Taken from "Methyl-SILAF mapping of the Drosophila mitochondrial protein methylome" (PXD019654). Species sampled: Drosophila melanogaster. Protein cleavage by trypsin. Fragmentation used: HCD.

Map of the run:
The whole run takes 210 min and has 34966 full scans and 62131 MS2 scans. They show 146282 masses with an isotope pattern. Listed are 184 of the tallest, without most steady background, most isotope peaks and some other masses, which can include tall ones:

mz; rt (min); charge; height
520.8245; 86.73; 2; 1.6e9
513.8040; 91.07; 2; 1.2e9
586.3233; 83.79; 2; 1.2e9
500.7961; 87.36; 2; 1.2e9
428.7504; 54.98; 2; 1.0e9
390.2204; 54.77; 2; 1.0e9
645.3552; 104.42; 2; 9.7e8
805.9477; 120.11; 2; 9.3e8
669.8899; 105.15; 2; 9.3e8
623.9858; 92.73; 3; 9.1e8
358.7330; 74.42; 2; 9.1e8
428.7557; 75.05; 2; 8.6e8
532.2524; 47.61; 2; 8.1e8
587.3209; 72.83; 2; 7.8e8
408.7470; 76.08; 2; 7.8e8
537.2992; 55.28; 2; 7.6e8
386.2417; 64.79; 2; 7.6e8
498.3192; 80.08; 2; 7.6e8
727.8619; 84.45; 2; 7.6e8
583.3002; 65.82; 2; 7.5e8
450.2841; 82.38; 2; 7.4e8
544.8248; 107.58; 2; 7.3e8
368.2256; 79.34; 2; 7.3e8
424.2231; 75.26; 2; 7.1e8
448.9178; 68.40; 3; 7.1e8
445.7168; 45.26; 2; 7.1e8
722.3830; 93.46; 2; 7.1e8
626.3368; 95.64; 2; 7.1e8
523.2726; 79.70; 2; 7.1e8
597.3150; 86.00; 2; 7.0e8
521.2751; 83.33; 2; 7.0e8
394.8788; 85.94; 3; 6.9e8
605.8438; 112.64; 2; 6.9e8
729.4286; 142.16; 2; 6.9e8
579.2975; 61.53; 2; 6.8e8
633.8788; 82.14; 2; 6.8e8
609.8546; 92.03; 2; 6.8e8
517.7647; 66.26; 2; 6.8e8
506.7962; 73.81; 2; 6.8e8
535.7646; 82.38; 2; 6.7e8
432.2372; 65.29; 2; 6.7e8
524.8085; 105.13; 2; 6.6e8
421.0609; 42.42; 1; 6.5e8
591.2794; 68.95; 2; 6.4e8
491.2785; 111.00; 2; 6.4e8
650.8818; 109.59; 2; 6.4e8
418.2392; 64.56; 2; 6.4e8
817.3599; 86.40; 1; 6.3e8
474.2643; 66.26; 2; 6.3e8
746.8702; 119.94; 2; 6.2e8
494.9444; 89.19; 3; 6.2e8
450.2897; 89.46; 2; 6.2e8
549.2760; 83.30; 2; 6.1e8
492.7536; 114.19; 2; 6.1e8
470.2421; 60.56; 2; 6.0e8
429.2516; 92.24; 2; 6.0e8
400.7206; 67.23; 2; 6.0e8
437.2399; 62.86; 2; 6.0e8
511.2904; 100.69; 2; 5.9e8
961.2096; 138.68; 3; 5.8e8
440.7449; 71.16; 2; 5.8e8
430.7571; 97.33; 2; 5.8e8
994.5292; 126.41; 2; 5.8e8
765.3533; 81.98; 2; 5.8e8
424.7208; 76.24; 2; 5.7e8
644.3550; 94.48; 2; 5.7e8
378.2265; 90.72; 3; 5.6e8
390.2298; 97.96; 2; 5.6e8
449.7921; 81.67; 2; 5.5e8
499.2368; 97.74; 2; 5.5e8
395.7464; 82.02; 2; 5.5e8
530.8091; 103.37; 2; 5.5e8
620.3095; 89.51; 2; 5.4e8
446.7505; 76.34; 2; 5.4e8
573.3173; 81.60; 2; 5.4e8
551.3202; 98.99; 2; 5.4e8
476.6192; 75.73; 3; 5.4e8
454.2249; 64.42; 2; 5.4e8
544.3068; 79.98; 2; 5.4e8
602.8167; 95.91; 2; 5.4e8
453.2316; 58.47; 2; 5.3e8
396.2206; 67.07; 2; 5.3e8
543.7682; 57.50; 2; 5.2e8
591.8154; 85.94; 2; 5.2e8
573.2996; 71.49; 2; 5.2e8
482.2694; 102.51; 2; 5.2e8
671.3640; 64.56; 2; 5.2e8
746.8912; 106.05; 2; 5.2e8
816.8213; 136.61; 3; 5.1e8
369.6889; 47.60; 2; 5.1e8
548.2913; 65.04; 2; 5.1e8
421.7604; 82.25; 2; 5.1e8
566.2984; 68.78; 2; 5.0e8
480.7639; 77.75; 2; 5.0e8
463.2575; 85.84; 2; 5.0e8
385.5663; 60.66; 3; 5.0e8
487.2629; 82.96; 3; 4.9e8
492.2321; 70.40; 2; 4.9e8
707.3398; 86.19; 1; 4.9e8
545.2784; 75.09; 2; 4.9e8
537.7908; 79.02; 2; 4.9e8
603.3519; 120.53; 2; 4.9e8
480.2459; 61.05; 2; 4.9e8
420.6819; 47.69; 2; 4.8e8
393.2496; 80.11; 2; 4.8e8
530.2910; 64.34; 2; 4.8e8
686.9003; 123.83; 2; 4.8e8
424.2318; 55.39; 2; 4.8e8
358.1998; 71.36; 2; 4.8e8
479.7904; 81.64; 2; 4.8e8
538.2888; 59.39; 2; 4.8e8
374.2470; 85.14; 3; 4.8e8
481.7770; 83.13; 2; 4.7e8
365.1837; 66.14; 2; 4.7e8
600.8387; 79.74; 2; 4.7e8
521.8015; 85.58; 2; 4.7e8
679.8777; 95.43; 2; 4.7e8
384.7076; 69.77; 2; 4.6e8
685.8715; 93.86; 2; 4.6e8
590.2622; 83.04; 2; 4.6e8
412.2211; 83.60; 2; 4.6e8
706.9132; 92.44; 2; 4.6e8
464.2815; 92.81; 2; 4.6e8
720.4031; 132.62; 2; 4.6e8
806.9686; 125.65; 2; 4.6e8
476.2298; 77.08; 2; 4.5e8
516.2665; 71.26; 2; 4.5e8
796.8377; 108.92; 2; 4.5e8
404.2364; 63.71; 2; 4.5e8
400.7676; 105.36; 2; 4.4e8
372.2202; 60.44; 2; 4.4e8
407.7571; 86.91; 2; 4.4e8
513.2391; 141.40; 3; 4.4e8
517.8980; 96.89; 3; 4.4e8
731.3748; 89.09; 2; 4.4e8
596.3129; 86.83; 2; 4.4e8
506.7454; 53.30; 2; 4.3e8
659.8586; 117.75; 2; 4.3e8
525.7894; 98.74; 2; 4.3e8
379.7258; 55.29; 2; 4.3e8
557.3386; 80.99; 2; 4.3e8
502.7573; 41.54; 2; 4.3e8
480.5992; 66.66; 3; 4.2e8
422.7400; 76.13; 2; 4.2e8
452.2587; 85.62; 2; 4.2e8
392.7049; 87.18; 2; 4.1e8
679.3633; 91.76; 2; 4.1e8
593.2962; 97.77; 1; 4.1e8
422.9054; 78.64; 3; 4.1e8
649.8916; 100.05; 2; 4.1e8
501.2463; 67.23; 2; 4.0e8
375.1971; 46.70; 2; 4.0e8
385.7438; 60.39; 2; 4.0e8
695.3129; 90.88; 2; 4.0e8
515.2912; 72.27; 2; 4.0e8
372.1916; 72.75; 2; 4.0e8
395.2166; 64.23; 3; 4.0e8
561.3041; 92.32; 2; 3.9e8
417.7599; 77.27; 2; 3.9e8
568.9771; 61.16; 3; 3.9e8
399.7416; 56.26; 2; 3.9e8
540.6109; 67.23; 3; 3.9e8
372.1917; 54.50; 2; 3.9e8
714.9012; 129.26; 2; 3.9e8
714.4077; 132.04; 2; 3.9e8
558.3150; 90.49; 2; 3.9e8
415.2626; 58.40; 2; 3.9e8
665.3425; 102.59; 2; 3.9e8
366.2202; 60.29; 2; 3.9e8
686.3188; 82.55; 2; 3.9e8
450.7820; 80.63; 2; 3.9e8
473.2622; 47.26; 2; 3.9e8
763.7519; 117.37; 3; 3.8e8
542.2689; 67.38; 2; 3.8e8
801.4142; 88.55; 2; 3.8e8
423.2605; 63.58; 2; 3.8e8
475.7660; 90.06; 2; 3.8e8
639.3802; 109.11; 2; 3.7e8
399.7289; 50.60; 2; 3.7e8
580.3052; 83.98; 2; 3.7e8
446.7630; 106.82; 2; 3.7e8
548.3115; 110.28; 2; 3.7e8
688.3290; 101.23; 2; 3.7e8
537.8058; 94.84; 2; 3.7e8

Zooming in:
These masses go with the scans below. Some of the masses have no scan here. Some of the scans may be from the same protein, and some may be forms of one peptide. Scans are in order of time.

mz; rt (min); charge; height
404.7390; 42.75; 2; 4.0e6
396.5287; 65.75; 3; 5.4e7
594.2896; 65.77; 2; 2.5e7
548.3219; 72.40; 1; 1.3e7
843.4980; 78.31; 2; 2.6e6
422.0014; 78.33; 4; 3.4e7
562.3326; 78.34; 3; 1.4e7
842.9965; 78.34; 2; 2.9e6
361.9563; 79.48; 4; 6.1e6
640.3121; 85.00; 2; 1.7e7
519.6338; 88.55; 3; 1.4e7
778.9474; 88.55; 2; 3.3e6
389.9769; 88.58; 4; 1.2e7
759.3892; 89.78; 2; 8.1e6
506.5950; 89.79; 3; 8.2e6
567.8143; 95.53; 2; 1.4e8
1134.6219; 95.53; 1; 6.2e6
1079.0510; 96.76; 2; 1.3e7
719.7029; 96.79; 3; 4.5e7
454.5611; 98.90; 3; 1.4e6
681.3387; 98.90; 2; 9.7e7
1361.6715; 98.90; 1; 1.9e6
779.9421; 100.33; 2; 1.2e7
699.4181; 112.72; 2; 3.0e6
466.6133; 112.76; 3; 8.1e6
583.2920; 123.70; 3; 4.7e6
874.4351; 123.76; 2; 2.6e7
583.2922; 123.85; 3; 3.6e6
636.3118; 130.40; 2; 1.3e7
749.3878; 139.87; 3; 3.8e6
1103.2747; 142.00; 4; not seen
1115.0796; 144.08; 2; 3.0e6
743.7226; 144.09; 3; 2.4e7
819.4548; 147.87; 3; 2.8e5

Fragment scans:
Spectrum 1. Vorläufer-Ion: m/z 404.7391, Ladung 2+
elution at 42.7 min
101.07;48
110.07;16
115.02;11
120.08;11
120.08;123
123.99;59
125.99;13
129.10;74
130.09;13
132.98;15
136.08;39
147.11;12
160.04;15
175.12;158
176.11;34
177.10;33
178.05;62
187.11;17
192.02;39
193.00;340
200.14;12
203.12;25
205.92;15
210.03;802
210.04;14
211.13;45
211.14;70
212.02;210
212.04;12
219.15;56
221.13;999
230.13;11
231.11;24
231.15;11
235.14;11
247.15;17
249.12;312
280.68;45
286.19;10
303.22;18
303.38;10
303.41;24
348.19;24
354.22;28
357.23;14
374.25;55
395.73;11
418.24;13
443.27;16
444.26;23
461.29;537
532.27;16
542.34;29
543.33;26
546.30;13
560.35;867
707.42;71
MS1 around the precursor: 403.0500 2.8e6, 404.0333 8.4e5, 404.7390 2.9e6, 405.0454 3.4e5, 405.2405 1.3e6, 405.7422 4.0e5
Putative peptide: TFVSAKR (0.99)
Marked peaks: [(221.13, "a2"), (560.35, "y5"), (461.29, "y4"), (249.12, "b2"), (175.12, "y1"), (120.08, "immonium F"), (707.42, "y6"), (219.15, "internal FV-CO"), (374.25, "y3"), (280.68, "y5^2"), (542.34, "y5-H2O"), (354.22, "y6^2"), (543.33, "y5-NH3"), (348.19, "b3"), (231.11, "b2-H2O"), (444.26, "y4-NH3"), (303.22, "y2"), (187.11, "internal VS"), (247.15, "internal FV"), (443.27, "y4-H2O"), (357.23, "y3-NH3"), (200.14, "internal AK"), (231.15, "y4^2"), (395.73, "parent-H2O^2"), (286.19, "y2-NH3")]

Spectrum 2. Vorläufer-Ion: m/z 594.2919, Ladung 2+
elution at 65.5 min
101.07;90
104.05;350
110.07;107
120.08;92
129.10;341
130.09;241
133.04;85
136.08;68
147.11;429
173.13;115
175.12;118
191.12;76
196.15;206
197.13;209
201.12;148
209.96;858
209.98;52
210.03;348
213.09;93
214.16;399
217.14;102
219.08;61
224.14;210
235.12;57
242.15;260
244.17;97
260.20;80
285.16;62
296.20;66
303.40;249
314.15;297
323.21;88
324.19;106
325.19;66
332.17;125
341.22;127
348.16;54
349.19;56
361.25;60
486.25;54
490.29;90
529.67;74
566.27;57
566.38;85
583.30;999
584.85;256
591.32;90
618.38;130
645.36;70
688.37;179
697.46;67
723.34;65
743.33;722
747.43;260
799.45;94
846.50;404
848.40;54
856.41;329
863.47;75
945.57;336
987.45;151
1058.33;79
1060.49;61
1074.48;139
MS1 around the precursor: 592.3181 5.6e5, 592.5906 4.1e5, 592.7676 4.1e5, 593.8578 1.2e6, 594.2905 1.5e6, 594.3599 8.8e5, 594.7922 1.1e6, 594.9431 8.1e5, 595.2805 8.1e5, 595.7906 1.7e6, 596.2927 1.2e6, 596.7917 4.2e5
Putative peptide: LSMLC[Carbamidomethyl]PHSSR (0.99)
Marked peaks: [(583.30, "y5"), (743.33, "y6"), (104.05, "immonium M"), (856.41, "y7"), (314.15, "b3-H2O"), (987.45, "y8"), (201.12, "b2"), (1074.48, "y9"), (332.17, "b3"), (175.12, "y1"), (173.13, "a2"), (110.07, "immonium H"), (133.04, "immonium C(cam)"), (566.27, "y5-NH3"), (349.19, "y3"), (486.25, "y4")]
Probable second peptide in the scan: QLVVEKETIK/2 at m/z 593.86, with y1 147.11, b2 242.15, y2 260.20, b3 341.22, y3 361.25, y4 490.29, y5 618.38, y6 747.43, y7 846.50, y8 945.57

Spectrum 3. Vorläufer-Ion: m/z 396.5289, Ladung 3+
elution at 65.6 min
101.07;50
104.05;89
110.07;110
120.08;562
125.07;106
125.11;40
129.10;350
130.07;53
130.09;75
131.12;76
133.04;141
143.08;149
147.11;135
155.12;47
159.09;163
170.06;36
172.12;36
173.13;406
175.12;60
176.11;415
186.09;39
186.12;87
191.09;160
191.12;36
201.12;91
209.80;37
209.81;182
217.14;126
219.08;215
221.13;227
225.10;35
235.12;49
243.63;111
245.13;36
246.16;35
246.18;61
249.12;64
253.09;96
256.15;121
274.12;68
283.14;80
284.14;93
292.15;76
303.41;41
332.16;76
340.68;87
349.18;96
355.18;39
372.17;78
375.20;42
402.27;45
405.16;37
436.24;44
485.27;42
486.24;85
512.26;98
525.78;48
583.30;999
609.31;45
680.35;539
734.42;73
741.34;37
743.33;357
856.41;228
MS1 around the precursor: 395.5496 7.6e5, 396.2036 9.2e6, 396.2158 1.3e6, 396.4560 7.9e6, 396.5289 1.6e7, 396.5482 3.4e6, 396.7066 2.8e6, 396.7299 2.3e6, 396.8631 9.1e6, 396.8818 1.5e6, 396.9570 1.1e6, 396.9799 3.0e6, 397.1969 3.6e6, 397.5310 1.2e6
Same neutral mass as scan 2, in a different charge state and at about the same time. Recurring here: that scan's b2, b3, y1, y3, y4, y5, y6 and y7.
Putative peptide: LSMLC[Carbamidomethyl]PHSSR (0.99)
Marked peaks: [(583.30, "y5"), (173.13, "a2"), (743.33, "y6"), (856.41, "y7"), (133.04, "immonium C(cam)"), (243.63, "y4^2"), (110.07, "immonium H"), (349.18, "y3"), (201.12, "b2"), (104.05, "immonium M"), (486.24, "y4"), (372.17, "y6^2"), (292.15, "y5^2"), (332.16, "b3"), (175.12, "y1"), (405.16, "internal MLC[Carbamidomethyl]")]

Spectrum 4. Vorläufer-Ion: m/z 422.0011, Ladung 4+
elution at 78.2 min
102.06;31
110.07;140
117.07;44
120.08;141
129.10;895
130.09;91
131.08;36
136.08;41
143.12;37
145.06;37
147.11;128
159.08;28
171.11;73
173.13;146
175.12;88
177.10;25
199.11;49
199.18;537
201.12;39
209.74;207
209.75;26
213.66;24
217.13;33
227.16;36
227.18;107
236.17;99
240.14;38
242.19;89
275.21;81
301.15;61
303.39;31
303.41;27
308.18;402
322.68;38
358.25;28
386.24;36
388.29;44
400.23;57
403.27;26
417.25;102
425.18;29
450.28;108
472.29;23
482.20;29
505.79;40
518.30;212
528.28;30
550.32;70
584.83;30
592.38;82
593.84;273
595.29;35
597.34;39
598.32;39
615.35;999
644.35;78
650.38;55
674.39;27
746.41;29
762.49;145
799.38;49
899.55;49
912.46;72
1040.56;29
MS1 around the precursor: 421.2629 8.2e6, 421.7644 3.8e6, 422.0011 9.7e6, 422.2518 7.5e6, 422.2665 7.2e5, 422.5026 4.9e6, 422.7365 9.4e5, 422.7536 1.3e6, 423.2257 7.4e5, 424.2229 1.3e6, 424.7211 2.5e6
Putative peptide: LKGSISAEHGIGFLKK (0.99)
Marked peaks: [(129.10, "y1-H2O"), (593.84, "y11^2"), (762.49, "y7"), (120.08, "immonium F"), (110.07, "immonium H"), (147.11, "y1"), (450.28, "y8^2"), (130.09, "y1-NH3"), (242.19, "b2"), (592.38, "y5"), (275.21, "y2"), (550.32, "y10^2"), (650.38, "y12^2"), (899.55, "y8"), (388.29, "y3"), (505.79, "y9-H2O^2"), (386.24, "b4"), (102.06, "immonium E"), (584.83, "y11-H2O^2"), (425.18, "internal SAEH"), (358.25, "a4")]

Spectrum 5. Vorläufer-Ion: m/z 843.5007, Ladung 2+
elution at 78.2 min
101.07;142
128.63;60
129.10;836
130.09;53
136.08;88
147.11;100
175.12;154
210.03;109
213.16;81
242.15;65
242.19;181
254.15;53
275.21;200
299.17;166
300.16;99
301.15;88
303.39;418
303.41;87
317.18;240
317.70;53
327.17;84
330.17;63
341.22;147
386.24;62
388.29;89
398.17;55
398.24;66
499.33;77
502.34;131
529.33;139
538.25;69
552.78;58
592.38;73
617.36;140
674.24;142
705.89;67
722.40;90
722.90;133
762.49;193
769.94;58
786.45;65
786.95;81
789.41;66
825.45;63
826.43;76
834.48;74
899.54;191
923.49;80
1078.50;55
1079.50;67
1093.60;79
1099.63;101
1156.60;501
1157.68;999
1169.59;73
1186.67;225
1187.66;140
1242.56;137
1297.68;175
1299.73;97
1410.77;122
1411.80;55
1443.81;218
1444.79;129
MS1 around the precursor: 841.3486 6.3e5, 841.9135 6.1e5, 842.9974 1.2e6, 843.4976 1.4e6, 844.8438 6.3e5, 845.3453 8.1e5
Putative peptide: LKGSISAEHGIGFLKK as its M+1 isotope (0.99)
Marked peaks: [(129.10, "y1-H2O"), (1186.67, "y11"), (1443.81, "y14"), (275.21, "y2"), (762.49, "y7"), (899.54, "y8"), (242.19, "b2"), (1297.68, "b13"), (722.90, "y14^2+i"), (1410.77, "b14"), (1099.63, "y10"), (147.11, "y1"), (1299.73, "y12"), (722.40, "y14^2"), (388.29, "y3"), (923.49, "b9"), (1093.60, "b11"), (499.33, "b5"), (834.48, "parent-NH3^2"), (592.38, "y5"), (705.89, "b14^2"), (786.45, "b8"), (386.24, "b4"), (769.94, "b15^2"), (130.09, "y1-NH3")]

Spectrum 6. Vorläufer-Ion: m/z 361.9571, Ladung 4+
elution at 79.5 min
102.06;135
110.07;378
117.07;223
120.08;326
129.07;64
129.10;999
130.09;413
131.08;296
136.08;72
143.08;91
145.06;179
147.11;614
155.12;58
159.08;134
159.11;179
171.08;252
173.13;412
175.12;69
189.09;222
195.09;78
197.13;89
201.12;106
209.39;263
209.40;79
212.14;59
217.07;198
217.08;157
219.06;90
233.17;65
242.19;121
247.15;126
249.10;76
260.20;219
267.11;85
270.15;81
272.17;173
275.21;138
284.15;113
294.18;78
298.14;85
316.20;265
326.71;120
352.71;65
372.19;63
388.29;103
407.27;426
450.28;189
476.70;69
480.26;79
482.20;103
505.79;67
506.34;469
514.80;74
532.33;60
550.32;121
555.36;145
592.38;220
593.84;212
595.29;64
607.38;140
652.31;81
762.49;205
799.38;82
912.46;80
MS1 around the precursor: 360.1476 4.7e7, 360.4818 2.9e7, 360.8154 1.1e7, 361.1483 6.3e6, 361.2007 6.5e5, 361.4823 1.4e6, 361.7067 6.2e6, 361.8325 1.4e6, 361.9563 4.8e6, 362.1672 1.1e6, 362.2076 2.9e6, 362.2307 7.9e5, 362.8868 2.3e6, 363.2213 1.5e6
Putative peptide: GSISAEHGIGFLKK as its M+1 isotope (0.99)
Marked peaks: [(129.10, "y1-H2O"), (147.11, "y1"), (130.09, "y1-NH3"), (110.07, "immonium H"), (120.08, "immonium F"), (117.07, "a2"), (592.38, "y5"), (593.84, "y11^2"), (762.49, "y7"), (450.28, "y8^2"), (145.06, "b2"), (275.21, "y2"), (102.06, "immonium E"), (550.32, "y10^2"), (388.29, "y3"), (514.80, "y9^2"), (505.79, "y9-H2O^2")]

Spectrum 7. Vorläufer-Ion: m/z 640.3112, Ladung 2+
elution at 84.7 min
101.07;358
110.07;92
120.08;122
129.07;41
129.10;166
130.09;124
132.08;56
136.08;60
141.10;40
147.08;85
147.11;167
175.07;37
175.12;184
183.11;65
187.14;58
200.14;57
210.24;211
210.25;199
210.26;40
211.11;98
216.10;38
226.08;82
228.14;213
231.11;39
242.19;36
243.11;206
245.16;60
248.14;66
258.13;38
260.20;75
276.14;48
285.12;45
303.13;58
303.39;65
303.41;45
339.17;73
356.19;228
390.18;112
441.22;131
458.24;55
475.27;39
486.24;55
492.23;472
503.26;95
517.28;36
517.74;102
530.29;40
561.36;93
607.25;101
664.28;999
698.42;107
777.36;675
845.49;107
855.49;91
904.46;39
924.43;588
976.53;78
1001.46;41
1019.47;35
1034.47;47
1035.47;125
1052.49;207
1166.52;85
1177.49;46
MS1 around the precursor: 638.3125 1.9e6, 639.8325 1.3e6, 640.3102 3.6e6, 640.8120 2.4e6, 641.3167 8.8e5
Putative peptide: INQFIGDGMER (0.99)
Marked peaks: [(664.28, "y6"), (777.36, "y7"), (924.43, "y8"), (492.23, "y4"), (101.07, "immonium Q"), (356.19, "b3"), (228.14, "b2"), (1052.49, "y9"), (243.11, "internal NQ"), (175.12, "y1"), (1035.47, "y9-NH3"), (120.08, "immonium F"), (390.18, "internal NQF"), (517.74, "y9-H2O^2"), (607.25, "y5"), (211.11, "b2-NH3"), (503.26, "b4"), (1166.52, "y10"), (339.17, "b3-NH3"), (248.14, "internal QF-CO"), (200.14, "a2"), (486.24, "b4-NH3"), (276.14, "internal QF"), (1034.47, "y9-H2O"), (475.27, "a4")]
Probable second peptide in the scan: SSQMFHSTLLK/2 at m/z 639.83, with y1 147.11, b2 175.07, y2 260.20, b3 303.13, y5 561.36, y6 698.42, y7 845.49, y8 976.53, b9 1019.47

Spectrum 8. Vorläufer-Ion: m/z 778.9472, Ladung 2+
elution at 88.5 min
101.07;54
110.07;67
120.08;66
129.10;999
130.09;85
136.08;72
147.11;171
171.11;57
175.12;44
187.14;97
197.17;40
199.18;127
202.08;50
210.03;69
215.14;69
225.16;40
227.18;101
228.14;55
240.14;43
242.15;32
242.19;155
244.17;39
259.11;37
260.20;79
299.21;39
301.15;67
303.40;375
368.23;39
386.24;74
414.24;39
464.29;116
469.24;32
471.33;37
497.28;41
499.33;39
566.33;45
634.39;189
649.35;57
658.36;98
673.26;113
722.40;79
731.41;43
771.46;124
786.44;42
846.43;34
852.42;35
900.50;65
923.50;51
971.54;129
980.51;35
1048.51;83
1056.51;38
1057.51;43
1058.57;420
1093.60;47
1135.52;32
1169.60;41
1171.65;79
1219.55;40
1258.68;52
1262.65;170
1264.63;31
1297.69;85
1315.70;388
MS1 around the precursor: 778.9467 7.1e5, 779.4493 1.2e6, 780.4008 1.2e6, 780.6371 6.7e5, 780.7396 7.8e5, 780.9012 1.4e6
Against scan 4, this peptide measures about 128.10 Da lighter. The peaks in common include that scan's b2, b4 and y1. Moved by the same mass: that scan's y3 to 260.20 (y2 here), y5 to 464.29 (y4 here), y7 to 634.39 (y6 here), y8 to 771.46 (y7 here).
Putative peptide: LKGSISAEHGIGFLK (0.99)
Marked peaks: [(129.10, "y1-H2O"), (1058.57, "y10"), (1315.70, "y13"), (634.39, "y6"), (147.11, "y1"), (242.19, "b2"), (971.54, "y9"), (771.46, "y7"), (464.29, "y4"), (658.36, "y13^2"), (130.09, "y1-NH3"), (1297.69, "b13"), (260.20, "y2"), (1171.65, "y11"), (722.40, "y14^2"), (386.24, "b4"), (110.07, "immonium H"), (120.08, "immonium F"), (900.50, "y8"), (171.11, "internal GI"), (649.35, "b13^2"), (228.14, "internal GIG"), (1258.68, "y12"), (923.50, "b9"), (1093.60, "b11"), (786.44, "b8"), (225.16, "b2-NH3"), (368.23, "b4-H2O"), (499.33, "b5"), (299.21, "b3"), (471.33, "a5"), (980.51, "b10")]

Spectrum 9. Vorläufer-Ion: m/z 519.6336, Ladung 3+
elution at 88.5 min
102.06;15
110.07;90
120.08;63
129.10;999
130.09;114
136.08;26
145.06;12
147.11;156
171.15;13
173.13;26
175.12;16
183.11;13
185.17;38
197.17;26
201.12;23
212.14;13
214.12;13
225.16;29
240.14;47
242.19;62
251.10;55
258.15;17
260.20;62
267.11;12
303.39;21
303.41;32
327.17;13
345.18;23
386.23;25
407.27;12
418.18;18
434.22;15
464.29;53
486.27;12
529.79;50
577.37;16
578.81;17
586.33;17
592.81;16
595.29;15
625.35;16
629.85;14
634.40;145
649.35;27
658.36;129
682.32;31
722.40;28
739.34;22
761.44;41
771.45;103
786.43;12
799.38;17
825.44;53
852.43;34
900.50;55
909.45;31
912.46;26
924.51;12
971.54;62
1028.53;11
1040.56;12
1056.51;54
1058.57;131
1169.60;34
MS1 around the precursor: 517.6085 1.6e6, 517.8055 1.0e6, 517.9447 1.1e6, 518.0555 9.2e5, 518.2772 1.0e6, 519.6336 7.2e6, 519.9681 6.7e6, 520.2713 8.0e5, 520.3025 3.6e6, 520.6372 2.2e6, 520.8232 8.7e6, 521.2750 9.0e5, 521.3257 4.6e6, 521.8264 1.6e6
The same neutral mass as scan 8, in a different charge state and at about the same time. Shared peaks include that scan's y4, y6, y7, y8, y9, y10, y13^2 and y14^2.
Putative peptide: LKGSISAEHGIGFLK (0.99)
Marked peaks: [(129.10, "y1-H2O"), (147.11, "y1"), (634.40, "y6"), (1058.57, "y10"), (658.36, "y13^2"), (130.09, "y1-NH3"), (771.45, "y7"), (110.07, "immonium H"), (120.08, "immonium F"), (242.19, "b2"), (971.54, "y9"), (260.20, "y2"), (900.50, "y8"), (464.29, "y4"), (529.79, "y10^2"), (240.14, "internal GSI-H2O"), (225.16, "b2-NH3"), (722.40, "y14^2"), (649.35, "b13^2"), (173.13, "internal SI-CO"), (386.23, "y7^2"), (201.12, "internal SI"), (345.18, "internal GSIS"), (258.15, "internal GSI"), (586.33, "y11^2"), (577.37, "y5"), (102.06, "immonium E"), (629.85, "y12^2"), (183.11, "internal SI-H2O"), (1040.56, "y10-H2O"), (486.27, "y9^2"), (786.43, "b8"), (145.06, "internal GS"), (267.11, "internal EH"), (407.27, "y3")]

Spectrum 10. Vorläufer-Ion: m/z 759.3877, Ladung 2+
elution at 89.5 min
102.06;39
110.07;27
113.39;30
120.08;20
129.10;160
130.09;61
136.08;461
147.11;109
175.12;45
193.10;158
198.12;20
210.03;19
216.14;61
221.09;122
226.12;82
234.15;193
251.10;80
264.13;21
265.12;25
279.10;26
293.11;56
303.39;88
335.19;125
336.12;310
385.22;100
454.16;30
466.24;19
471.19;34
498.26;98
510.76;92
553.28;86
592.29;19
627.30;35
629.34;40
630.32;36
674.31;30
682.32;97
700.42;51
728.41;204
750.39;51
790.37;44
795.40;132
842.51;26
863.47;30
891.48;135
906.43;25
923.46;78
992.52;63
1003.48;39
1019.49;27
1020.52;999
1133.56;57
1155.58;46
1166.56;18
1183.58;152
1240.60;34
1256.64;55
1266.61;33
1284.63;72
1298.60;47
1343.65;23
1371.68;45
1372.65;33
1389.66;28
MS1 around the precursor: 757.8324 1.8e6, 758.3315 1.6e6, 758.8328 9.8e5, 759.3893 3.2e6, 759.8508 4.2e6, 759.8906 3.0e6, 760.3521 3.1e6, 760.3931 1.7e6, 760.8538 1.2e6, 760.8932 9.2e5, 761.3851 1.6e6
Putative peptide: RVEPFVYEYTSK (0.99)
Marked peaks: [(1020.52, "b8"), (136.08, "immonium Y"), (728.41, "b6"), (234.15, "y2"), (129.10, "y1-H2O"), (1183.58, "b9"), (891.48, "b7"), (335.19, "y3"), (147.11, "y1"), (385.22, "b3"), (498.26, "y4"), (510.76, "b8^2"), (1284.63, "b10"), (992.52, "a8"), (216.14, "y2-H2O"), (130.09, "y1-NH3"), (1133.56, "y9"), (293.11, "internal YE"), (1256.64, "a10"), (750.39, "parent-H2O^2"), (700.42, "a6"), (1371.68, "b11"), (790.37, "y6"), (629.34, "b5"), (102.06, "immonium E"), (1003.48, "b8-NH3"), (627.30, "y5"), (1266.61, "b10-H2O"), (1019.49, "y8-NH3"), (265.12, "internal YT"), (1343.65, "y11-H2O"), (120.08, "immonium F"), (592.29, "b9^2"), (1166.56, "b9-NH3")]
Probable second peptide in the scan: GYDYPQLESYQR/2 at m/z 759.85, with y1 175.12, b2 221.09, b3 336.12, y3 466.24, y4 553.28, y5 682.32, y6 795.40, y7 923.46, y10 1298.60

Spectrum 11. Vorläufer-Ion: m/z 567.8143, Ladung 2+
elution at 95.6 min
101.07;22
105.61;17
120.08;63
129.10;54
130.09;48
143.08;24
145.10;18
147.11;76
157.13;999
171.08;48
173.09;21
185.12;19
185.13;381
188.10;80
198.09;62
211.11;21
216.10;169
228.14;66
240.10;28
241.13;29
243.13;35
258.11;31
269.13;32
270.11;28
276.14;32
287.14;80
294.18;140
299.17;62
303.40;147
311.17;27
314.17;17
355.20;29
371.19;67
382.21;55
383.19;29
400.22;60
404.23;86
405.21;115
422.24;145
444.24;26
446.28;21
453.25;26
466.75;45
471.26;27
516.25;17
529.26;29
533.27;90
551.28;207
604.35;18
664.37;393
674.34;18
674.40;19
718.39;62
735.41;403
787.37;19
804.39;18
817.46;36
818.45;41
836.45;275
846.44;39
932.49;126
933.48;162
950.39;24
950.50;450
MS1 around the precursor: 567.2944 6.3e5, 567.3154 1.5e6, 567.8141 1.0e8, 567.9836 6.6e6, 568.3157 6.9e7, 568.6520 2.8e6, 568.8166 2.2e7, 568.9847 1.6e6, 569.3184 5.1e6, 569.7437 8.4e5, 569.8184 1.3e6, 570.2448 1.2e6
Putative peptide: ALNTALEQFK (0.99)
Marked peaks: [(157.13, "a2"), (950.50, "y8"), (735.41, "y6"), (664.37, "y5"), (185.13, "b2"), (836.45, "y7"), (551.28, "y4"), (216.10, "internal NT"), (933.48, "y8-NH3"), (422.24, "y3"), (294.18, "y2"), (932.49, "y8-H2O"), (405.21, "y3-NH3"), (533.27, "y4-H2O"), (404.23, "y3-H2O"), (287.14, "internal NTA"), (188.10, "internal NT-CO"), (147.11, "y1"), (371.19, "internal LEQ"), (228.14, "internal LN"), (120.08, "immonium F"), (198.09, "internal NT-H2O"), (299.17, "b3"), (400.22, "b4"), (382.21, "b4-H2O"), (129.10, "y1-H2O"), (130.09, "y1-NH3"), (466.75, "y8-H2O^2"), (818.45, "y7-H2O"), (243.13, "internal LE"), (269.13, "internal NTA-H2O"), (276.14, "internal QF"), (258.11, "internal EQ"), (383.19, "b4-NH3"), (240.10, "internal EQ-H2O"), (471.26, "b5"), (453.25, "b5-H2O"), (101.07, "immonium Q"), (173.09, "internal TA"), (145.10, "internal TA-CO"), (314.17, "internal ALE")]

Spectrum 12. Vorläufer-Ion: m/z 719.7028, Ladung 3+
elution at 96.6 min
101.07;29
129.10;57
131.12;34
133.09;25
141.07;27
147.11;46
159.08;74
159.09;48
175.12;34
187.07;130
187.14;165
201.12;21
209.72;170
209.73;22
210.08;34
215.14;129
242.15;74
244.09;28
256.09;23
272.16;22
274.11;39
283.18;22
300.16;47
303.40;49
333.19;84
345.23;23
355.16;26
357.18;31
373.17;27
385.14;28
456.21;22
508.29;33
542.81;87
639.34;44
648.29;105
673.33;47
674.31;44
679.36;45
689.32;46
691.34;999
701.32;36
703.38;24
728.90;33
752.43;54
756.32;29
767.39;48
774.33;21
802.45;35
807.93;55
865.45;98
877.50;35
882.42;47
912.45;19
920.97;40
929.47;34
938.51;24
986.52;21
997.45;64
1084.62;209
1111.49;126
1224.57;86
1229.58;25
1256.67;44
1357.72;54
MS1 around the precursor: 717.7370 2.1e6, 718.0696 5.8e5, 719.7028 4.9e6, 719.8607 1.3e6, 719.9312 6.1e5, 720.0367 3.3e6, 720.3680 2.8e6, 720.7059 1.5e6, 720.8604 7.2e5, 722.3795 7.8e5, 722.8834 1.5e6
Putative peptide: GEIQDGTVTGDPGKVQEIWK (0.99)
Marked peaks: [(1084.62, "y9"), (187.07, "b2"), (865.45, "y16^2"), (542.81, "y9^2"), (333.19, "y2"), (159.08, "a2"), (129.10, "y1-H2O"), (807.93, "y15^2"), (1357.72, "y12"), (159.09, "immonium W"), (300.16, "b3"), (147.11, "y1"), (679.36, "y12^2"), (1256.67, "y11"), (920.97, "y17-NH3^2"), (274.11, "internal DGT"), (802.45, "y6"), (929.47, "y17^2"), (728.90, "y13^2"), (357.18, "internal IQD"), (101.07, "immonium Q"), (373.17, "internal DGTV"), (703.38, "y5"), (256.09, "internal DGT-H2O"), (283.18, "internal PGK"), (272.16, "a3")]
Probable second peptide in the scan: TLLNDDQMYAVR/2 at m/z 719.86, with y1 175.12, b2 215.14, y3 345.23, y4 508.29, y6 767.39, y7 882.42, y8 997.45, y9 1111.49, y10 1224.57

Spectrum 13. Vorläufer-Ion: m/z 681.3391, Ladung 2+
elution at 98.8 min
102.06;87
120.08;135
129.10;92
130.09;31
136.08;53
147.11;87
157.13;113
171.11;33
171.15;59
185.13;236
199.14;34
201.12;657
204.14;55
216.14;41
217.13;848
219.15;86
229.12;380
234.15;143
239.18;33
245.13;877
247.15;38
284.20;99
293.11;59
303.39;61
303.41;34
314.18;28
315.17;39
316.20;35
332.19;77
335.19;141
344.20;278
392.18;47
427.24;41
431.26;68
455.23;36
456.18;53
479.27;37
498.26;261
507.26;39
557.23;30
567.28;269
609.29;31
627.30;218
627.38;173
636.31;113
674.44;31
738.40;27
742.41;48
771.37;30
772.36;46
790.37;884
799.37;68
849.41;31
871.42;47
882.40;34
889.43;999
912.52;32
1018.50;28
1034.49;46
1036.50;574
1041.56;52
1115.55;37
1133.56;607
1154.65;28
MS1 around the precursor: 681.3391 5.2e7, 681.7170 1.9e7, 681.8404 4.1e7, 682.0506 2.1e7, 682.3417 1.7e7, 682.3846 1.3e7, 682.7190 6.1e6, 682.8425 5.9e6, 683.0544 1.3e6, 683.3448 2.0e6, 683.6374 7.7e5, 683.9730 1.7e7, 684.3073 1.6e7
Against scan 10, this peptide measures about 156.10 Da lighter. The peaks in common include that scan's y1, y2, y3, y4, y5, y6 and y9. Moved by the same mass: that scan's b3 to 229.12 (b2 here).
Putative peptide: VEPFVYEYTSK (0.99)
Marked peaks: [(889.43, "y7"), (790.37, "y6"), (245.13, "internal PF"), (217.13, "internal PF-CO"), (201.12, "a2"), (1133.56, "y9"), (1036.50, "y8"), (229.12, "b2"), (344.20, "internal PFV"), (567.28, "y9^2"), (498.26, "y4"), (627.30, "y5"), (234.15, "y2"), (335.19, "y3"), (120.08, "immonium F"), (636.31, "internal PFVYE"), (129.10, "y1-H2O"), (147.11, "y1"), (102.06, "immonium E"), (219.15, "internal FV-CO"), (799.37, "internal PFVYEY"), (293.11, "internal YE"), (136.08, "immonium Y"), (456.18, "internal YEY"), (392.18, "internal VYE"), (871.42, "y7-H2O"), (772.36, "y6-H2O"), (216.14, "y2-H2O"), (507.26, "internal PFVY"), (247.15, "internal FV"), (1115.55, "y9-H2O"), (455.23, "b4-H2O"), (609.29, "y5-H2O"), (130.09, "y1-NH3"), (557.23, "internal YEYT")]
Probable second peptide in the scan: LAVVANPSHLEAVDPVVQGK/3 at m/z 681.72, with b2 185.13, y2 204.14, b3 284.20, y3 332.19, y4 431.26, y6 627.38, y7 742.41, y9 912.52, y10 1041.56, y11 1154.65

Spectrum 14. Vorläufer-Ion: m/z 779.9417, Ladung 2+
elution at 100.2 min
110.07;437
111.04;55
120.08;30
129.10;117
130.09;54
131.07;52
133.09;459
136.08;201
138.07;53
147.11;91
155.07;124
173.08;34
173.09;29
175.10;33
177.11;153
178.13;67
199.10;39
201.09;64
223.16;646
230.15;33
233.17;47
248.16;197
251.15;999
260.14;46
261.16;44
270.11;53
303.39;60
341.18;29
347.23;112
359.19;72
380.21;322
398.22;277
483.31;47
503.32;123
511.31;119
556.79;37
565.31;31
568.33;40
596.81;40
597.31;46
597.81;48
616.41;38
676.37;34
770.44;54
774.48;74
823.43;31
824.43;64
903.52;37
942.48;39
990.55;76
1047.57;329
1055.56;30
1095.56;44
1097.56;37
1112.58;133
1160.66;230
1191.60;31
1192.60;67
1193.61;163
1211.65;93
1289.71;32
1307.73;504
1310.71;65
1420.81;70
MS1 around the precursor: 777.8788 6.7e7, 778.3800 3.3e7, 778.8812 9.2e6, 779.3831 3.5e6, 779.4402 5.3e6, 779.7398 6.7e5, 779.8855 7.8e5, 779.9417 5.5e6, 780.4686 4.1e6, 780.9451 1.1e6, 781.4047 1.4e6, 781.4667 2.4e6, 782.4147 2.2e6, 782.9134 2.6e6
Putative peptide: HLFIGSEGTLGVVTK as its M+1 isotope (0.99)
Marked peaks: [(251.15, "b2"), (223.16, "a2"), (1307.73, "y13"), (110.07, "immonium H"), (1047.57, "y11"), (380.21, "b3-H2O"), (398.22, "b3"), (1160.66, "y12"), (248.16, "y2"), (1112.58, "b11"), (503.32, "y5"), (511.31, "b4"), (129.10, "y1-H2O"), (347.23, "y3"), (1211.65, "b12"), (147.11, "y1"), (990.55, "y10"), (774.48, "y8"), (1420.81, "y14"), (1310.71, "b13"), (770.44, "parent-H2O^2"), (130.09, "y1-NH3"), (483.31, "a4"), (233.17, "internal LF-CO"), (261.16, "internal LF"), (568.33, "b5"), (942.48, "b9"), (616.41, "y6"), (556.79, "b11^2"), (903.52, "y9"), (230.15, "y2-H2O"), (1289.71, "y13-H2O"), (120.08, "immonium F"), (1055.56, "b10")]

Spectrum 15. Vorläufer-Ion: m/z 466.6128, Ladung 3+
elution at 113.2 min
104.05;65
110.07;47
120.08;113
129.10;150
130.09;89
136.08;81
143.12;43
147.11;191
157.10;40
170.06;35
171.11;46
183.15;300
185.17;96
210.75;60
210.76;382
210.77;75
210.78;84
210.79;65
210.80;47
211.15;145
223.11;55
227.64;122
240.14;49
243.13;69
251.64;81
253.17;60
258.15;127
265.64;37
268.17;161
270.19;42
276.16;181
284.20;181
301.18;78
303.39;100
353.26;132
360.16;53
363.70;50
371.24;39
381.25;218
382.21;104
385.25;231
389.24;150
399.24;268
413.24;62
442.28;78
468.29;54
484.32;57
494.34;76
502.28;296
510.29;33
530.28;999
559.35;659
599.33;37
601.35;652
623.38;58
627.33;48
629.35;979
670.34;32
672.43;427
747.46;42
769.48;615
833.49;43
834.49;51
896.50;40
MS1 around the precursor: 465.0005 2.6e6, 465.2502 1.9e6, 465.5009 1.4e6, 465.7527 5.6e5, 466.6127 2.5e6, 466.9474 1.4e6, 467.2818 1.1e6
Putative peptide: IREMVPLGLIEK (0.99)
Marked peaks: [(530.28, "b4"), (629.35, "b5"), (559.35, "y5"), (601.35, "a5"), (769.48, "y7"), (672.43, "y6"), (183.15, "internal PL-CO"), (502.28, "a4"), (399.24, "b3"), (385.25, "y7^2"), (381.25, "internal PLGL"), (147.11, "y1"), (284.20, "internal LGL"), (276.16, "y2"), (268.17, "internal PLG"), (129.10, "y1-H2O"), (389.24, "y3"), (211.15, "internal PL"), (258.15, "y2-H2O"), (382.21, "b3-NH3"), (130.09, "y1-NH3"), (494.34, "internal PLGLI"), (243.13, "internal IE"), (104.05, "immonium M"), (413.24, "internal GLIE"), (253.17, "b2-NH3"), (623.38, "internal PLGLIE"), (360.16, "internal EMV"), (363.70, "b6^2"), (171.11, "internal LG"), (143.12, "internal LG-CO"), (270.19, "b2"), (896.50, "b8"), (371.24, "a3"), (265.64, "b4^2")]

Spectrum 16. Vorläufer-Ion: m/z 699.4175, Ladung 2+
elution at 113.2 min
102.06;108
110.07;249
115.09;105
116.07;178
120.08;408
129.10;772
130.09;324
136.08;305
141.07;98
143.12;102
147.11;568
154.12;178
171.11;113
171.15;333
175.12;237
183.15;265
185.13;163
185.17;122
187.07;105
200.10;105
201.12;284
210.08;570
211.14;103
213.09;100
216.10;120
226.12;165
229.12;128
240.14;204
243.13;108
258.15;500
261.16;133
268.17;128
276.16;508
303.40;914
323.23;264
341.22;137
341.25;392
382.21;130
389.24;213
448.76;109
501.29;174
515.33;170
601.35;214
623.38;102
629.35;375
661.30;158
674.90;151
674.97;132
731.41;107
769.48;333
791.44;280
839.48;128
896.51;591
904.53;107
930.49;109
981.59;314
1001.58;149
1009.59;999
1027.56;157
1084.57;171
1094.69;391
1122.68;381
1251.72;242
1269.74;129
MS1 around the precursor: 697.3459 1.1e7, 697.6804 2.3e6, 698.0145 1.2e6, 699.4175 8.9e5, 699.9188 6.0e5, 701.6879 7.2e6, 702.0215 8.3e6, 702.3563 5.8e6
The same neutral mass as scan 15, at another charge and at about the same time. Recurring here: that scan's b5, b8, y1, y2, y3 and y7.
Putative peptide: IREMVPLGLIEK (0.95)
Marked peaks: [(1009.59, "b9"), (129.10, "y1-H2O"), (896.51, "b8"), (147.11, "y1"), (276.16, "y2"), (258.15, "y2-H2O"), (1094.69, "a10"), (1122.68, "b10"), (629.35, "b5"), (769.48, "y7"), (130.09, "y1-NH3"), (981.59, "y9-H2O"), (1251.72, "b11"), (601.35, "a5"), (389.24, "y3"), (382.21, "b3-NH3"), (268.17, "internal PLG"), (839.48, "b7"), (448.76, "b8^2"), (102.06, "immonium E"), (623.38, "internal PLGLIE")]

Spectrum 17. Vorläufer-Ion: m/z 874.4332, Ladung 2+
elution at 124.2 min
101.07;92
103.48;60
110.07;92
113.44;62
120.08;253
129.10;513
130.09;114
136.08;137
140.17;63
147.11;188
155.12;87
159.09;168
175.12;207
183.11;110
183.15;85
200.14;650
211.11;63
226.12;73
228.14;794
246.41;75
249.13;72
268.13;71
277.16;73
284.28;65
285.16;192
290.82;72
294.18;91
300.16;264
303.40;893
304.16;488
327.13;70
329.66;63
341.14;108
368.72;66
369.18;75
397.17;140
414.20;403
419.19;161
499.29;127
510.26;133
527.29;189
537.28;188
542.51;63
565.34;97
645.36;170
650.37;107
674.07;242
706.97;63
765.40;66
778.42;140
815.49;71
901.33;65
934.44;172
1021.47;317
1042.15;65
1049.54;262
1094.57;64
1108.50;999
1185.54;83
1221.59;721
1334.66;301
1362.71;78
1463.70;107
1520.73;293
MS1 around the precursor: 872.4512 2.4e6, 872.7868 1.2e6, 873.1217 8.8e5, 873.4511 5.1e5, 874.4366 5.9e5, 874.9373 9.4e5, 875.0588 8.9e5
Putative peptide: NLGEILSSC[Carbamidomethyl]ELIDER (0.99)
Marked peaks: [(1108.50, "y9"), (228.14, "b2"), (1221.59, "y10"), (200.14, "a2"), (304.16, "y2"), (414.20, "b4"), (1021.47, "y8"), (1334.66, "y11"), (1520.73, "y13"), (300.16, "internal LGE"), (175.12, "y1"), (285.16, "b3"), (527.29, "b5"), (934.44, "y7"), (645.36, "y5"), (419.19, "y3"), (397.17, "b4-NH3"), (510.26, "b5-NH3"), (499.29, "a5"), (1463.70, "y12"), (268.13, "b3-NH3"), (211.11, "b2-NH3")]

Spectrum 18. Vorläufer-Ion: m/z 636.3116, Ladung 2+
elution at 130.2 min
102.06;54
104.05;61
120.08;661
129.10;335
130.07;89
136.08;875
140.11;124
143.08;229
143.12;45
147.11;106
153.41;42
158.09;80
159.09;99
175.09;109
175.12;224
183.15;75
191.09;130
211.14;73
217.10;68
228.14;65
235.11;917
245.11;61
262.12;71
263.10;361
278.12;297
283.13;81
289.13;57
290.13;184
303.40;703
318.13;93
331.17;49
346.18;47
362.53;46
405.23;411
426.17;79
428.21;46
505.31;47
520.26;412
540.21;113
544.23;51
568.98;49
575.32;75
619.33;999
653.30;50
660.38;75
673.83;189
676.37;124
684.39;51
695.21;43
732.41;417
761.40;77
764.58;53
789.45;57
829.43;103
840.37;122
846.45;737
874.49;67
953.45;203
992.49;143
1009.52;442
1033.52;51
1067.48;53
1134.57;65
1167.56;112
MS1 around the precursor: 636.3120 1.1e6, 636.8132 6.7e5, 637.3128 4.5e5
Putative peptide: DFYNIVDVMR (0.99)
Marked peaks: [(619.33, "y5"), (235.11, "a2"), (136.08, "immonium Y"), (846.45, "y7"), (120.08, "immonium F"), (1009.52, "y8"), (732.41, "y6"), (520.26, "y4"), (405.23, "y3"), (263.10, "b2"), (278.12, "internal YN"), (175.12, "y1"), (992.49, "y8-NH3"), (540.21, "b4"), (829.43, "y7-NH3"), (158.09, "y1-NH3"), (426.17, "b3"), (228.14, "internal NI"), (104.05, "immonium M"), (289.13, "y2-NH3"), (653.30, "b5")]

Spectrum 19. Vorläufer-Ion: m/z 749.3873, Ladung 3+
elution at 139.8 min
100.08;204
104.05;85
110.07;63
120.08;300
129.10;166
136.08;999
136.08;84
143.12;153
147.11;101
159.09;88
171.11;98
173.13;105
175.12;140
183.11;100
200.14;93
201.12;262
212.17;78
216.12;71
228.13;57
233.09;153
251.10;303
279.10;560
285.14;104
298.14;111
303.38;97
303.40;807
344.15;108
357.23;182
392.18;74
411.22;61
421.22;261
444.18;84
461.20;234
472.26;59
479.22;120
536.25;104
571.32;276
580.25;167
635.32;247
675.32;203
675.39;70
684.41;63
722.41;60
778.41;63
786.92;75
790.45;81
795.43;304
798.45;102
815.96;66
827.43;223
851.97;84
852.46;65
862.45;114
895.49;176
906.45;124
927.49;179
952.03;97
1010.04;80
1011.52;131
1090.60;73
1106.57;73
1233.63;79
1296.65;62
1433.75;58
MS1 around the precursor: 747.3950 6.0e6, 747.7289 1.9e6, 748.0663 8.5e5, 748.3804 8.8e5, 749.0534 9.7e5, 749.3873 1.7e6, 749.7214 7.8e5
Putative peptide: YDISLPLRDFYNIVDVM[Oxidation]R as its M+1 isotope (0.99)
Marked peaks: [(136.08, "immonium Y"), (279.10, "b2"), (795.43, "y13-CH4SO^2"), (251.10, "a2"), (120.08, "immonium F"), (571.32, "y5-CH4SO"), (421.22, "y3"), (635.32, "y5"), (461.20, "b4-H2O"), (827.43, "y13^2"), (357.23, "y3-CH4SO"), (927.49, "y15^2"), (895.49, "y15-CH4SO^2"), (175.12, "y1"), (479.22, "b4"), (862.45, "y7"), (536.25, "y4"), (798.45, "y7-CH4SO"), (104.05, "immonium M"), (392.18, "b3"), (684.41, "y6-CH4SO"), (472.26, "y4-CH4SO")]

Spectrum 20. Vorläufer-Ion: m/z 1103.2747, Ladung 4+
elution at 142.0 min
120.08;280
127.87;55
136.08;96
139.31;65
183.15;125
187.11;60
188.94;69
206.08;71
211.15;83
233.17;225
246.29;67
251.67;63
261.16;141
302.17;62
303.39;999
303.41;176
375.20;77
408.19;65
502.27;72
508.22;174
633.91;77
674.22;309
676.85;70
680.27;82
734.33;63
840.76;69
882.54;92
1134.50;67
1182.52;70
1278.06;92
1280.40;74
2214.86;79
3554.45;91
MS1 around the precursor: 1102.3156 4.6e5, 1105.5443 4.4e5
Putative peptide: FLNSPISGFPFYMLIETSGSNGDHDEEKINQFIGDGM[Oxidation]ER as its M+2 isotope (0.45); alternatively FLNSPISGFPFYMLIETSGSN[Deamidated]GDHDEEKINQFIGDGM[Oxidation]ER as its M+1 isotope (0.15)
The 1 Da shift has two readings: isotope or deamidation.
Marked peaks (first sequence): [(120.08, "immonium F"), (233.17, "a2"), (508.22, "y4"), (261.16, "b2"), (136.08, "immonium Y"), (680.27, "y6"), (375.20, "b3"), (502.27, "internal PISGF"), (1182.52, "y10"), (408.19, "internal PFY")]

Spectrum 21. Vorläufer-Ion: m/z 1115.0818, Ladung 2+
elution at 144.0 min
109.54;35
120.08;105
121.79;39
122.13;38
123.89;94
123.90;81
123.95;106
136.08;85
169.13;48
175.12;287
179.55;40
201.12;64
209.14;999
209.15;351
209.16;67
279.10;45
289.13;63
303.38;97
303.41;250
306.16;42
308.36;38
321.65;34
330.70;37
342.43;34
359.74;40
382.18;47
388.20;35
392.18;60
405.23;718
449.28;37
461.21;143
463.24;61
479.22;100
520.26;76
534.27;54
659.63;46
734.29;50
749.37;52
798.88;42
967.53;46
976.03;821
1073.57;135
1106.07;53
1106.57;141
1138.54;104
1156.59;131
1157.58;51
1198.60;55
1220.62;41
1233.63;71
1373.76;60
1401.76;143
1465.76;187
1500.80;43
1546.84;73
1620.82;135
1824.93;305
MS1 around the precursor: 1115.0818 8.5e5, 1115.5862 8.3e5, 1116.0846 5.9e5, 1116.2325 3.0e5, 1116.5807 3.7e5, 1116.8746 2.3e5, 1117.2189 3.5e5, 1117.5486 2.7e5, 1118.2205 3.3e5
Against scan 18, this peptide measures about 957.54 Da heavier. The peaks in common include that scan's y1, y3 and y4.
Putative peptide: YDISLPLRDFYNIVDVMR (0.99)
Marked peaks: [(976.03, "y16^2"), (405.23, "y3"), (1824.93, "b15"), (175.12, "y1"), (461.21, "b4-H2O"), (1106.57, "parent-NH3^2"), (1620.82, "y13-NH3"), (1073.57, "b9"), (1156.59, "y9"), (120.08, "immonium F"), (479.22, "b4"), (136.08, "immonium Y"), (520.26, "y4"), (201.12, "internal IS"), (289.13, "y2-NH3"), (392.18, "b3"), (1106.07, "parent-H2O^2"), (749.37, "b12^2"), (279.10, "b2"), (306.16, "y2"), (388.20, "y3-NH3")]

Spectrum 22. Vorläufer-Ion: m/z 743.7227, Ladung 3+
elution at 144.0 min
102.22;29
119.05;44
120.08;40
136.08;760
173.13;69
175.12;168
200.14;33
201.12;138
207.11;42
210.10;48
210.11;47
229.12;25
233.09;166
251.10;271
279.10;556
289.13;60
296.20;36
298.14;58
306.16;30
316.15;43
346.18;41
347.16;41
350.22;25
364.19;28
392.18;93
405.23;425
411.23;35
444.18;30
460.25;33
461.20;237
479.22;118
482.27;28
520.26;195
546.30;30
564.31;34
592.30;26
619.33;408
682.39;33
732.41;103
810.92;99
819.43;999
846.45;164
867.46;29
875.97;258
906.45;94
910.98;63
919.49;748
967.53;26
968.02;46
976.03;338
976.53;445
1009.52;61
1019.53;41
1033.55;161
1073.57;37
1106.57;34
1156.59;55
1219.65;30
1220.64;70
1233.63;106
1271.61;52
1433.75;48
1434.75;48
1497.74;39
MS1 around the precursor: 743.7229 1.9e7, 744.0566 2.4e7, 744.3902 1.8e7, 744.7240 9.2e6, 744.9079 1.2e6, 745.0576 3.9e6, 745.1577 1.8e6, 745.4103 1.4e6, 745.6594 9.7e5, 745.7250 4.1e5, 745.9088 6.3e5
The same neutral mass as scan 21, in a different charge state and at about the same time. The peaks in common include that scan's b4, b9, y1, y2, y3, y4, y9 and y16^2.
Putative peptide: YDISLPLRDFYNIVDVMR (0.99)
Marked peaks: [(819.43, "y13^2"), (136.08, "immonium Y"), (919.49, "y15^2"), (279.10, "b2"), (976.53, "y16^2+i"), (405.23, "y3"), (619.33, "y5"), (976.03, "y16^2"), (251.10, "a2"), (875.97, "y14^2"), (461.20, "b4-H2O"), (520.26, "y4"), (175.12, "y1"), (846.45, "y7"), (1033.55, "y17^2"), (201.12, "internal IS"), (479.22, "b4"), (732.41, "y6"), (810.92, "y13-NH3^2"), (392.18, "b3"), (1220.64, "b10"), (173.13, "internal IS-CO"), (910.98, "y15-NH3^2"), (1009.52, "y8"), (289.13, "y2-NH3"), (298.14, "internal DIS-H2O"), (1156.59, "y9"), (1271.61, "y10"), (968.02, "y16-NH3^2+i"), (316.15, "internal DIS"), (120.08, "immonium F"), (1497.74, "b12"), (1073.57, "b9"), (564.31, "a5"), (306.16, "y2"), (867.46, "y14-NH3^2"), (482.27, "internal PLRD"), (364.19, "a3"), (592.30, "b5"), (967.53, "y16-NH3^2"), (229.12, "internal DI")]

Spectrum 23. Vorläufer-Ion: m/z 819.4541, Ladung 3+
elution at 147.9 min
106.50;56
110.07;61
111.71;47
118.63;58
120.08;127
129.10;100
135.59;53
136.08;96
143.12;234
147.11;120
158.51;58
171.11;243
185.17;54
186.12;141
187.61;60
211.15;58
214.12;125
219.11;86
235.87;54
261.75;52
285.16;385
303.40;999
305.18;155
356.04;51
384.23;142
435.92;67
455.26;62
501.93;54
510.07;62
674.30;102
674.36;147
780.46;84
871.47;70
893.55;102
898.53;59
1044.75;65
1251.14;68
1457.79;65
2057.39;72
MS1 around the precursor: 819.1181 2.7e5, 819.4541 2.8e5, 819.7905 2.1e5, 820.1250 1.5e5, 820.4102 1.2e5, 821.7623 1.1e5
Putative peptide: AVNVAFIGLNSFDDVLKTFVSAK as its M+1 isotope (0.85)
Marked peaks: [(285.16, "b3"), (171.11, "b2"), (143.12, "a2"), (305.18, "y3"), (384.23, "b4"), (120.08, "immonium F"), (147.11, "y1"), (893.55, "y8"), (129.10, "y1-H2O"), (780.46, "y7"), (455.26, "b5")]

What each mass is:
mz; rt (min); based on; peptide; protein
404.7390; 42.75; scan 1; TFVSAKR; D-2-hydroxyglutarate dehydrogenase, mitochondrial (A0A0F6QCQ6)
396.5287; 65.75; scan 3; LSMLC[Carbamidomethyl]PHSSR; D-2-hydroxyglutarate dehydrogenase, mitochondrial (A0A0F6QCQ6)
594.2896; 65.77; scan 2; LSMLC[Carbamidomethyl]PHSSR; D-2-hydroxyglutarate dehydrogenase, mitochondrial (A0A0F6QCQ6)
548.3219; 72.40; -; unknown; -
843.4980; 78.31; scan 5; LKGSISAEHGIGFLKK as its M+1 isotope; D-2-hydroxyglutarate dehydrogenase, mitochondrial (A0A0F6QCQ6)
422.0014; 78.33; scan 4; LKGSISAEHGIGFLKK; D-2-hydroxyglutarate dehydrogenase, mitochondrial (A0A0F6QCQ6)
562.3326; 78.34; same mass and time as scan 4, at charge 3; LKGSISAEHGIGFLKK; D-2-hydroxyglutarate dehydrogenase, mitochondrial (A0A0F6QCQ6)
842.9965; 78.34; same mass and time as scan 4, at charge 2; LKGSISAEHGIGFLKK; D-2-hydroxyglutarate dehydrogenase, mitochondrial (A0A0F6QCQ6)
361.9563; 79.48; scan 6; GSISAEHGIGFLKK as its M+1 isotope; D-2-hydroxyglutarate dehydrogenase, mitochondrial (A0A0F6QCQ6)
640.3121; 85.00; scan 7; INQFIGDGMER; D-2-hydroxyglutarate dehydrogenase, mitochondrial (A0A0F6QCQ6)
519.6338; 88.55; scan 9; LKGSISAEHGIGFLK; D-2-hydroxyglutarate dehydrogenase, mitochondrial (A0A0F6QCQ6)
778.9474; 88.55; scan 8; LKGSISAEHGIGFLK; D-2-hydroxyglutarate dehydrogenase, mitochondrial (A0A0F6QCQ6)
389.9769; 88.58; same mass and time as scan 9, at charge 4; LKGSISAEHGIGFLK; D-2-hydroxyglutarate dehydrogenase, mitochondrial (A0A0F6QCQ6)
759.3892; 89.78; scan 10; RVEPFVYEYTSK; D-2-hydroxyglutarate dehydrogenase, mitochondrial (A0A0F6QCQ6)
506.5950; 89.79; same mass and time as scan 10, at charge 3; RVEPFVYEYTSK; D-2-hydroxyglutarate dehydrogenase, mitochondrial (A0A0F6QCQ6)
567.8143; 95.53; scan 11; ALNTALEQFK; D-2-hydroxyglutarate dehydrogenase, mitochondrial (A0A0F6QCQ6)
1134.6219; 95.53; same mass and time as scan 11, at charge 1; ALNTALEQFK; D-2-hydroxyglutarate dehydrogenase, mitochondrial (A0A0F6QCQ6)
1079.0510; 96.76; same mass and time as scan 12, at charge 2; GEIQDGTVTGDPGKVQEIWK; D-2-hydroxyglutarate dehydrogenase, mitochondrial (A0A0F6QCQ6)
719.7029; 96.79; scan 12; GEIQDGTVTGDPGKVQEIWK; D-2-hydroxyglutarate dehydrogenase, mitochondrial (A0A0F6QCQ6)
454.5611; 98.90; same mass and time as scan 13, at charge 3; VEPFVYEYTSK; D-2-hydroxyglutarate dehydrogenase, mitochondrial (A0A0F6QCQ6)
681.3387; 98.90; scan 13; VEPFVYEYTSK; D-2-hydroxyglutarate dehydrogenase, mitochondrial (A0A0F6QCQ6)
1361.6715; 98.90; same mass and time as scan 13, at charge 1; VEPFVYEYTSK; D-2-hydroxyglutarate dehydrogenase, mitochondrial (A0A0F6QCQ6)
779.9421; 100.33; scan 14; HLFIGSEGTLGVVTK as its M+1 isotope; D-2-hydroxyglutarate dehydrogenase, mitochondrial (A0A0F6QCQ6)
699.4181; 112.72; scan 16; IREMVPLGLIEK; D-2-hydroxyglutarate dehydrogenase, mitochondrial (A0A0F6QCQ6)
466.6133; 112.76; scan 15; IREMVPLGLIEK; D-2-hydroxyglutarate dehydrogenase, mitochondrial (A0A0F6QCQ6)
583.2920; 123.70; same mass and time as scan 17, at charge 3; NLGEILSSC[Carbamidomethyl]ELIDER; D-2-hydroxyglutarate dehydrogenase, mitochondrial (A0A0F6QCQ6)
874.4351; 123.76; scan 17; NLGEILSSC[Carbamidomethyl]ELIDER; D-2-hydroxyglutarate dehydrogenase, mitochondrial (A0A0F6QCQ6)
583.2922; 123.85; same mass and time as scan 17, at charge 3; NLGEILSSC[Carbamidomethyl]ELIDER; D-2-hydroxyglutarate dehydrogenase, mitochondrial (A0A0F6QCQ6)
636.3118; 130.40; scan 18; DFYNIVDVMR; D-2-hydroxyglutarate dehydrogenase, mitochondrial (A0A0F6QCQ6)
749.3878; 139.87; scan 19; YDISLPLRDFYNIVDVM[Oxidation]R as its M+1 isotope; D-2-hydroxyglutarate dehydrogenase, mitochondrial (A0A0F6QCQ6)
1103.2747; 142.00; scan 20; FLNSPISGFPFYMLIETSGSNGDHDEEKINQFIGDGM[Oxidation]ER as its M+2 isotope (only a guess); D-2-hydroxyglutarate dehydrogenase, mitochondrial (A0A0F6QCQ6), if the peptide is right
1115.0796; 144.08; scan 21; YDISLPLRDFYNIVDVMR; D-2-hydroxyglutarate dehydrogenase, mitochondrial (A0A0F6QCQ6)
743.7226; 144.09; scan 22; YDISLPLRDFYNIVDVMR; D-2-hydroxyglutarate dehydrogenase, mitochondrial (A0A0F6QCQ6)
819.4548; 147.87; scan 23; AVNVAFIGLNSFDDVLKTFVSAK as its M+1 isotope; D-2-hydroxyglutarate dehydrogenase, mitochondrial (A0A0F6QCQ6)

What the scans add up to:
- Scans 1, 2, 3, 4, 5, 6, 7, 8, 9, 10, 11, 12, 13, 14, 15, 16, 17, 18, 19, 21, 22 and 23: 16 peptides of D-2-hydroxyglutarate dehydrogenase, mitochondrial (CG3835, A0A0F6QCQ6). These scans cover residues 267-340, 369-411, 417-434 and 471-498 of its 533 residues. Scan 20 may belong here too.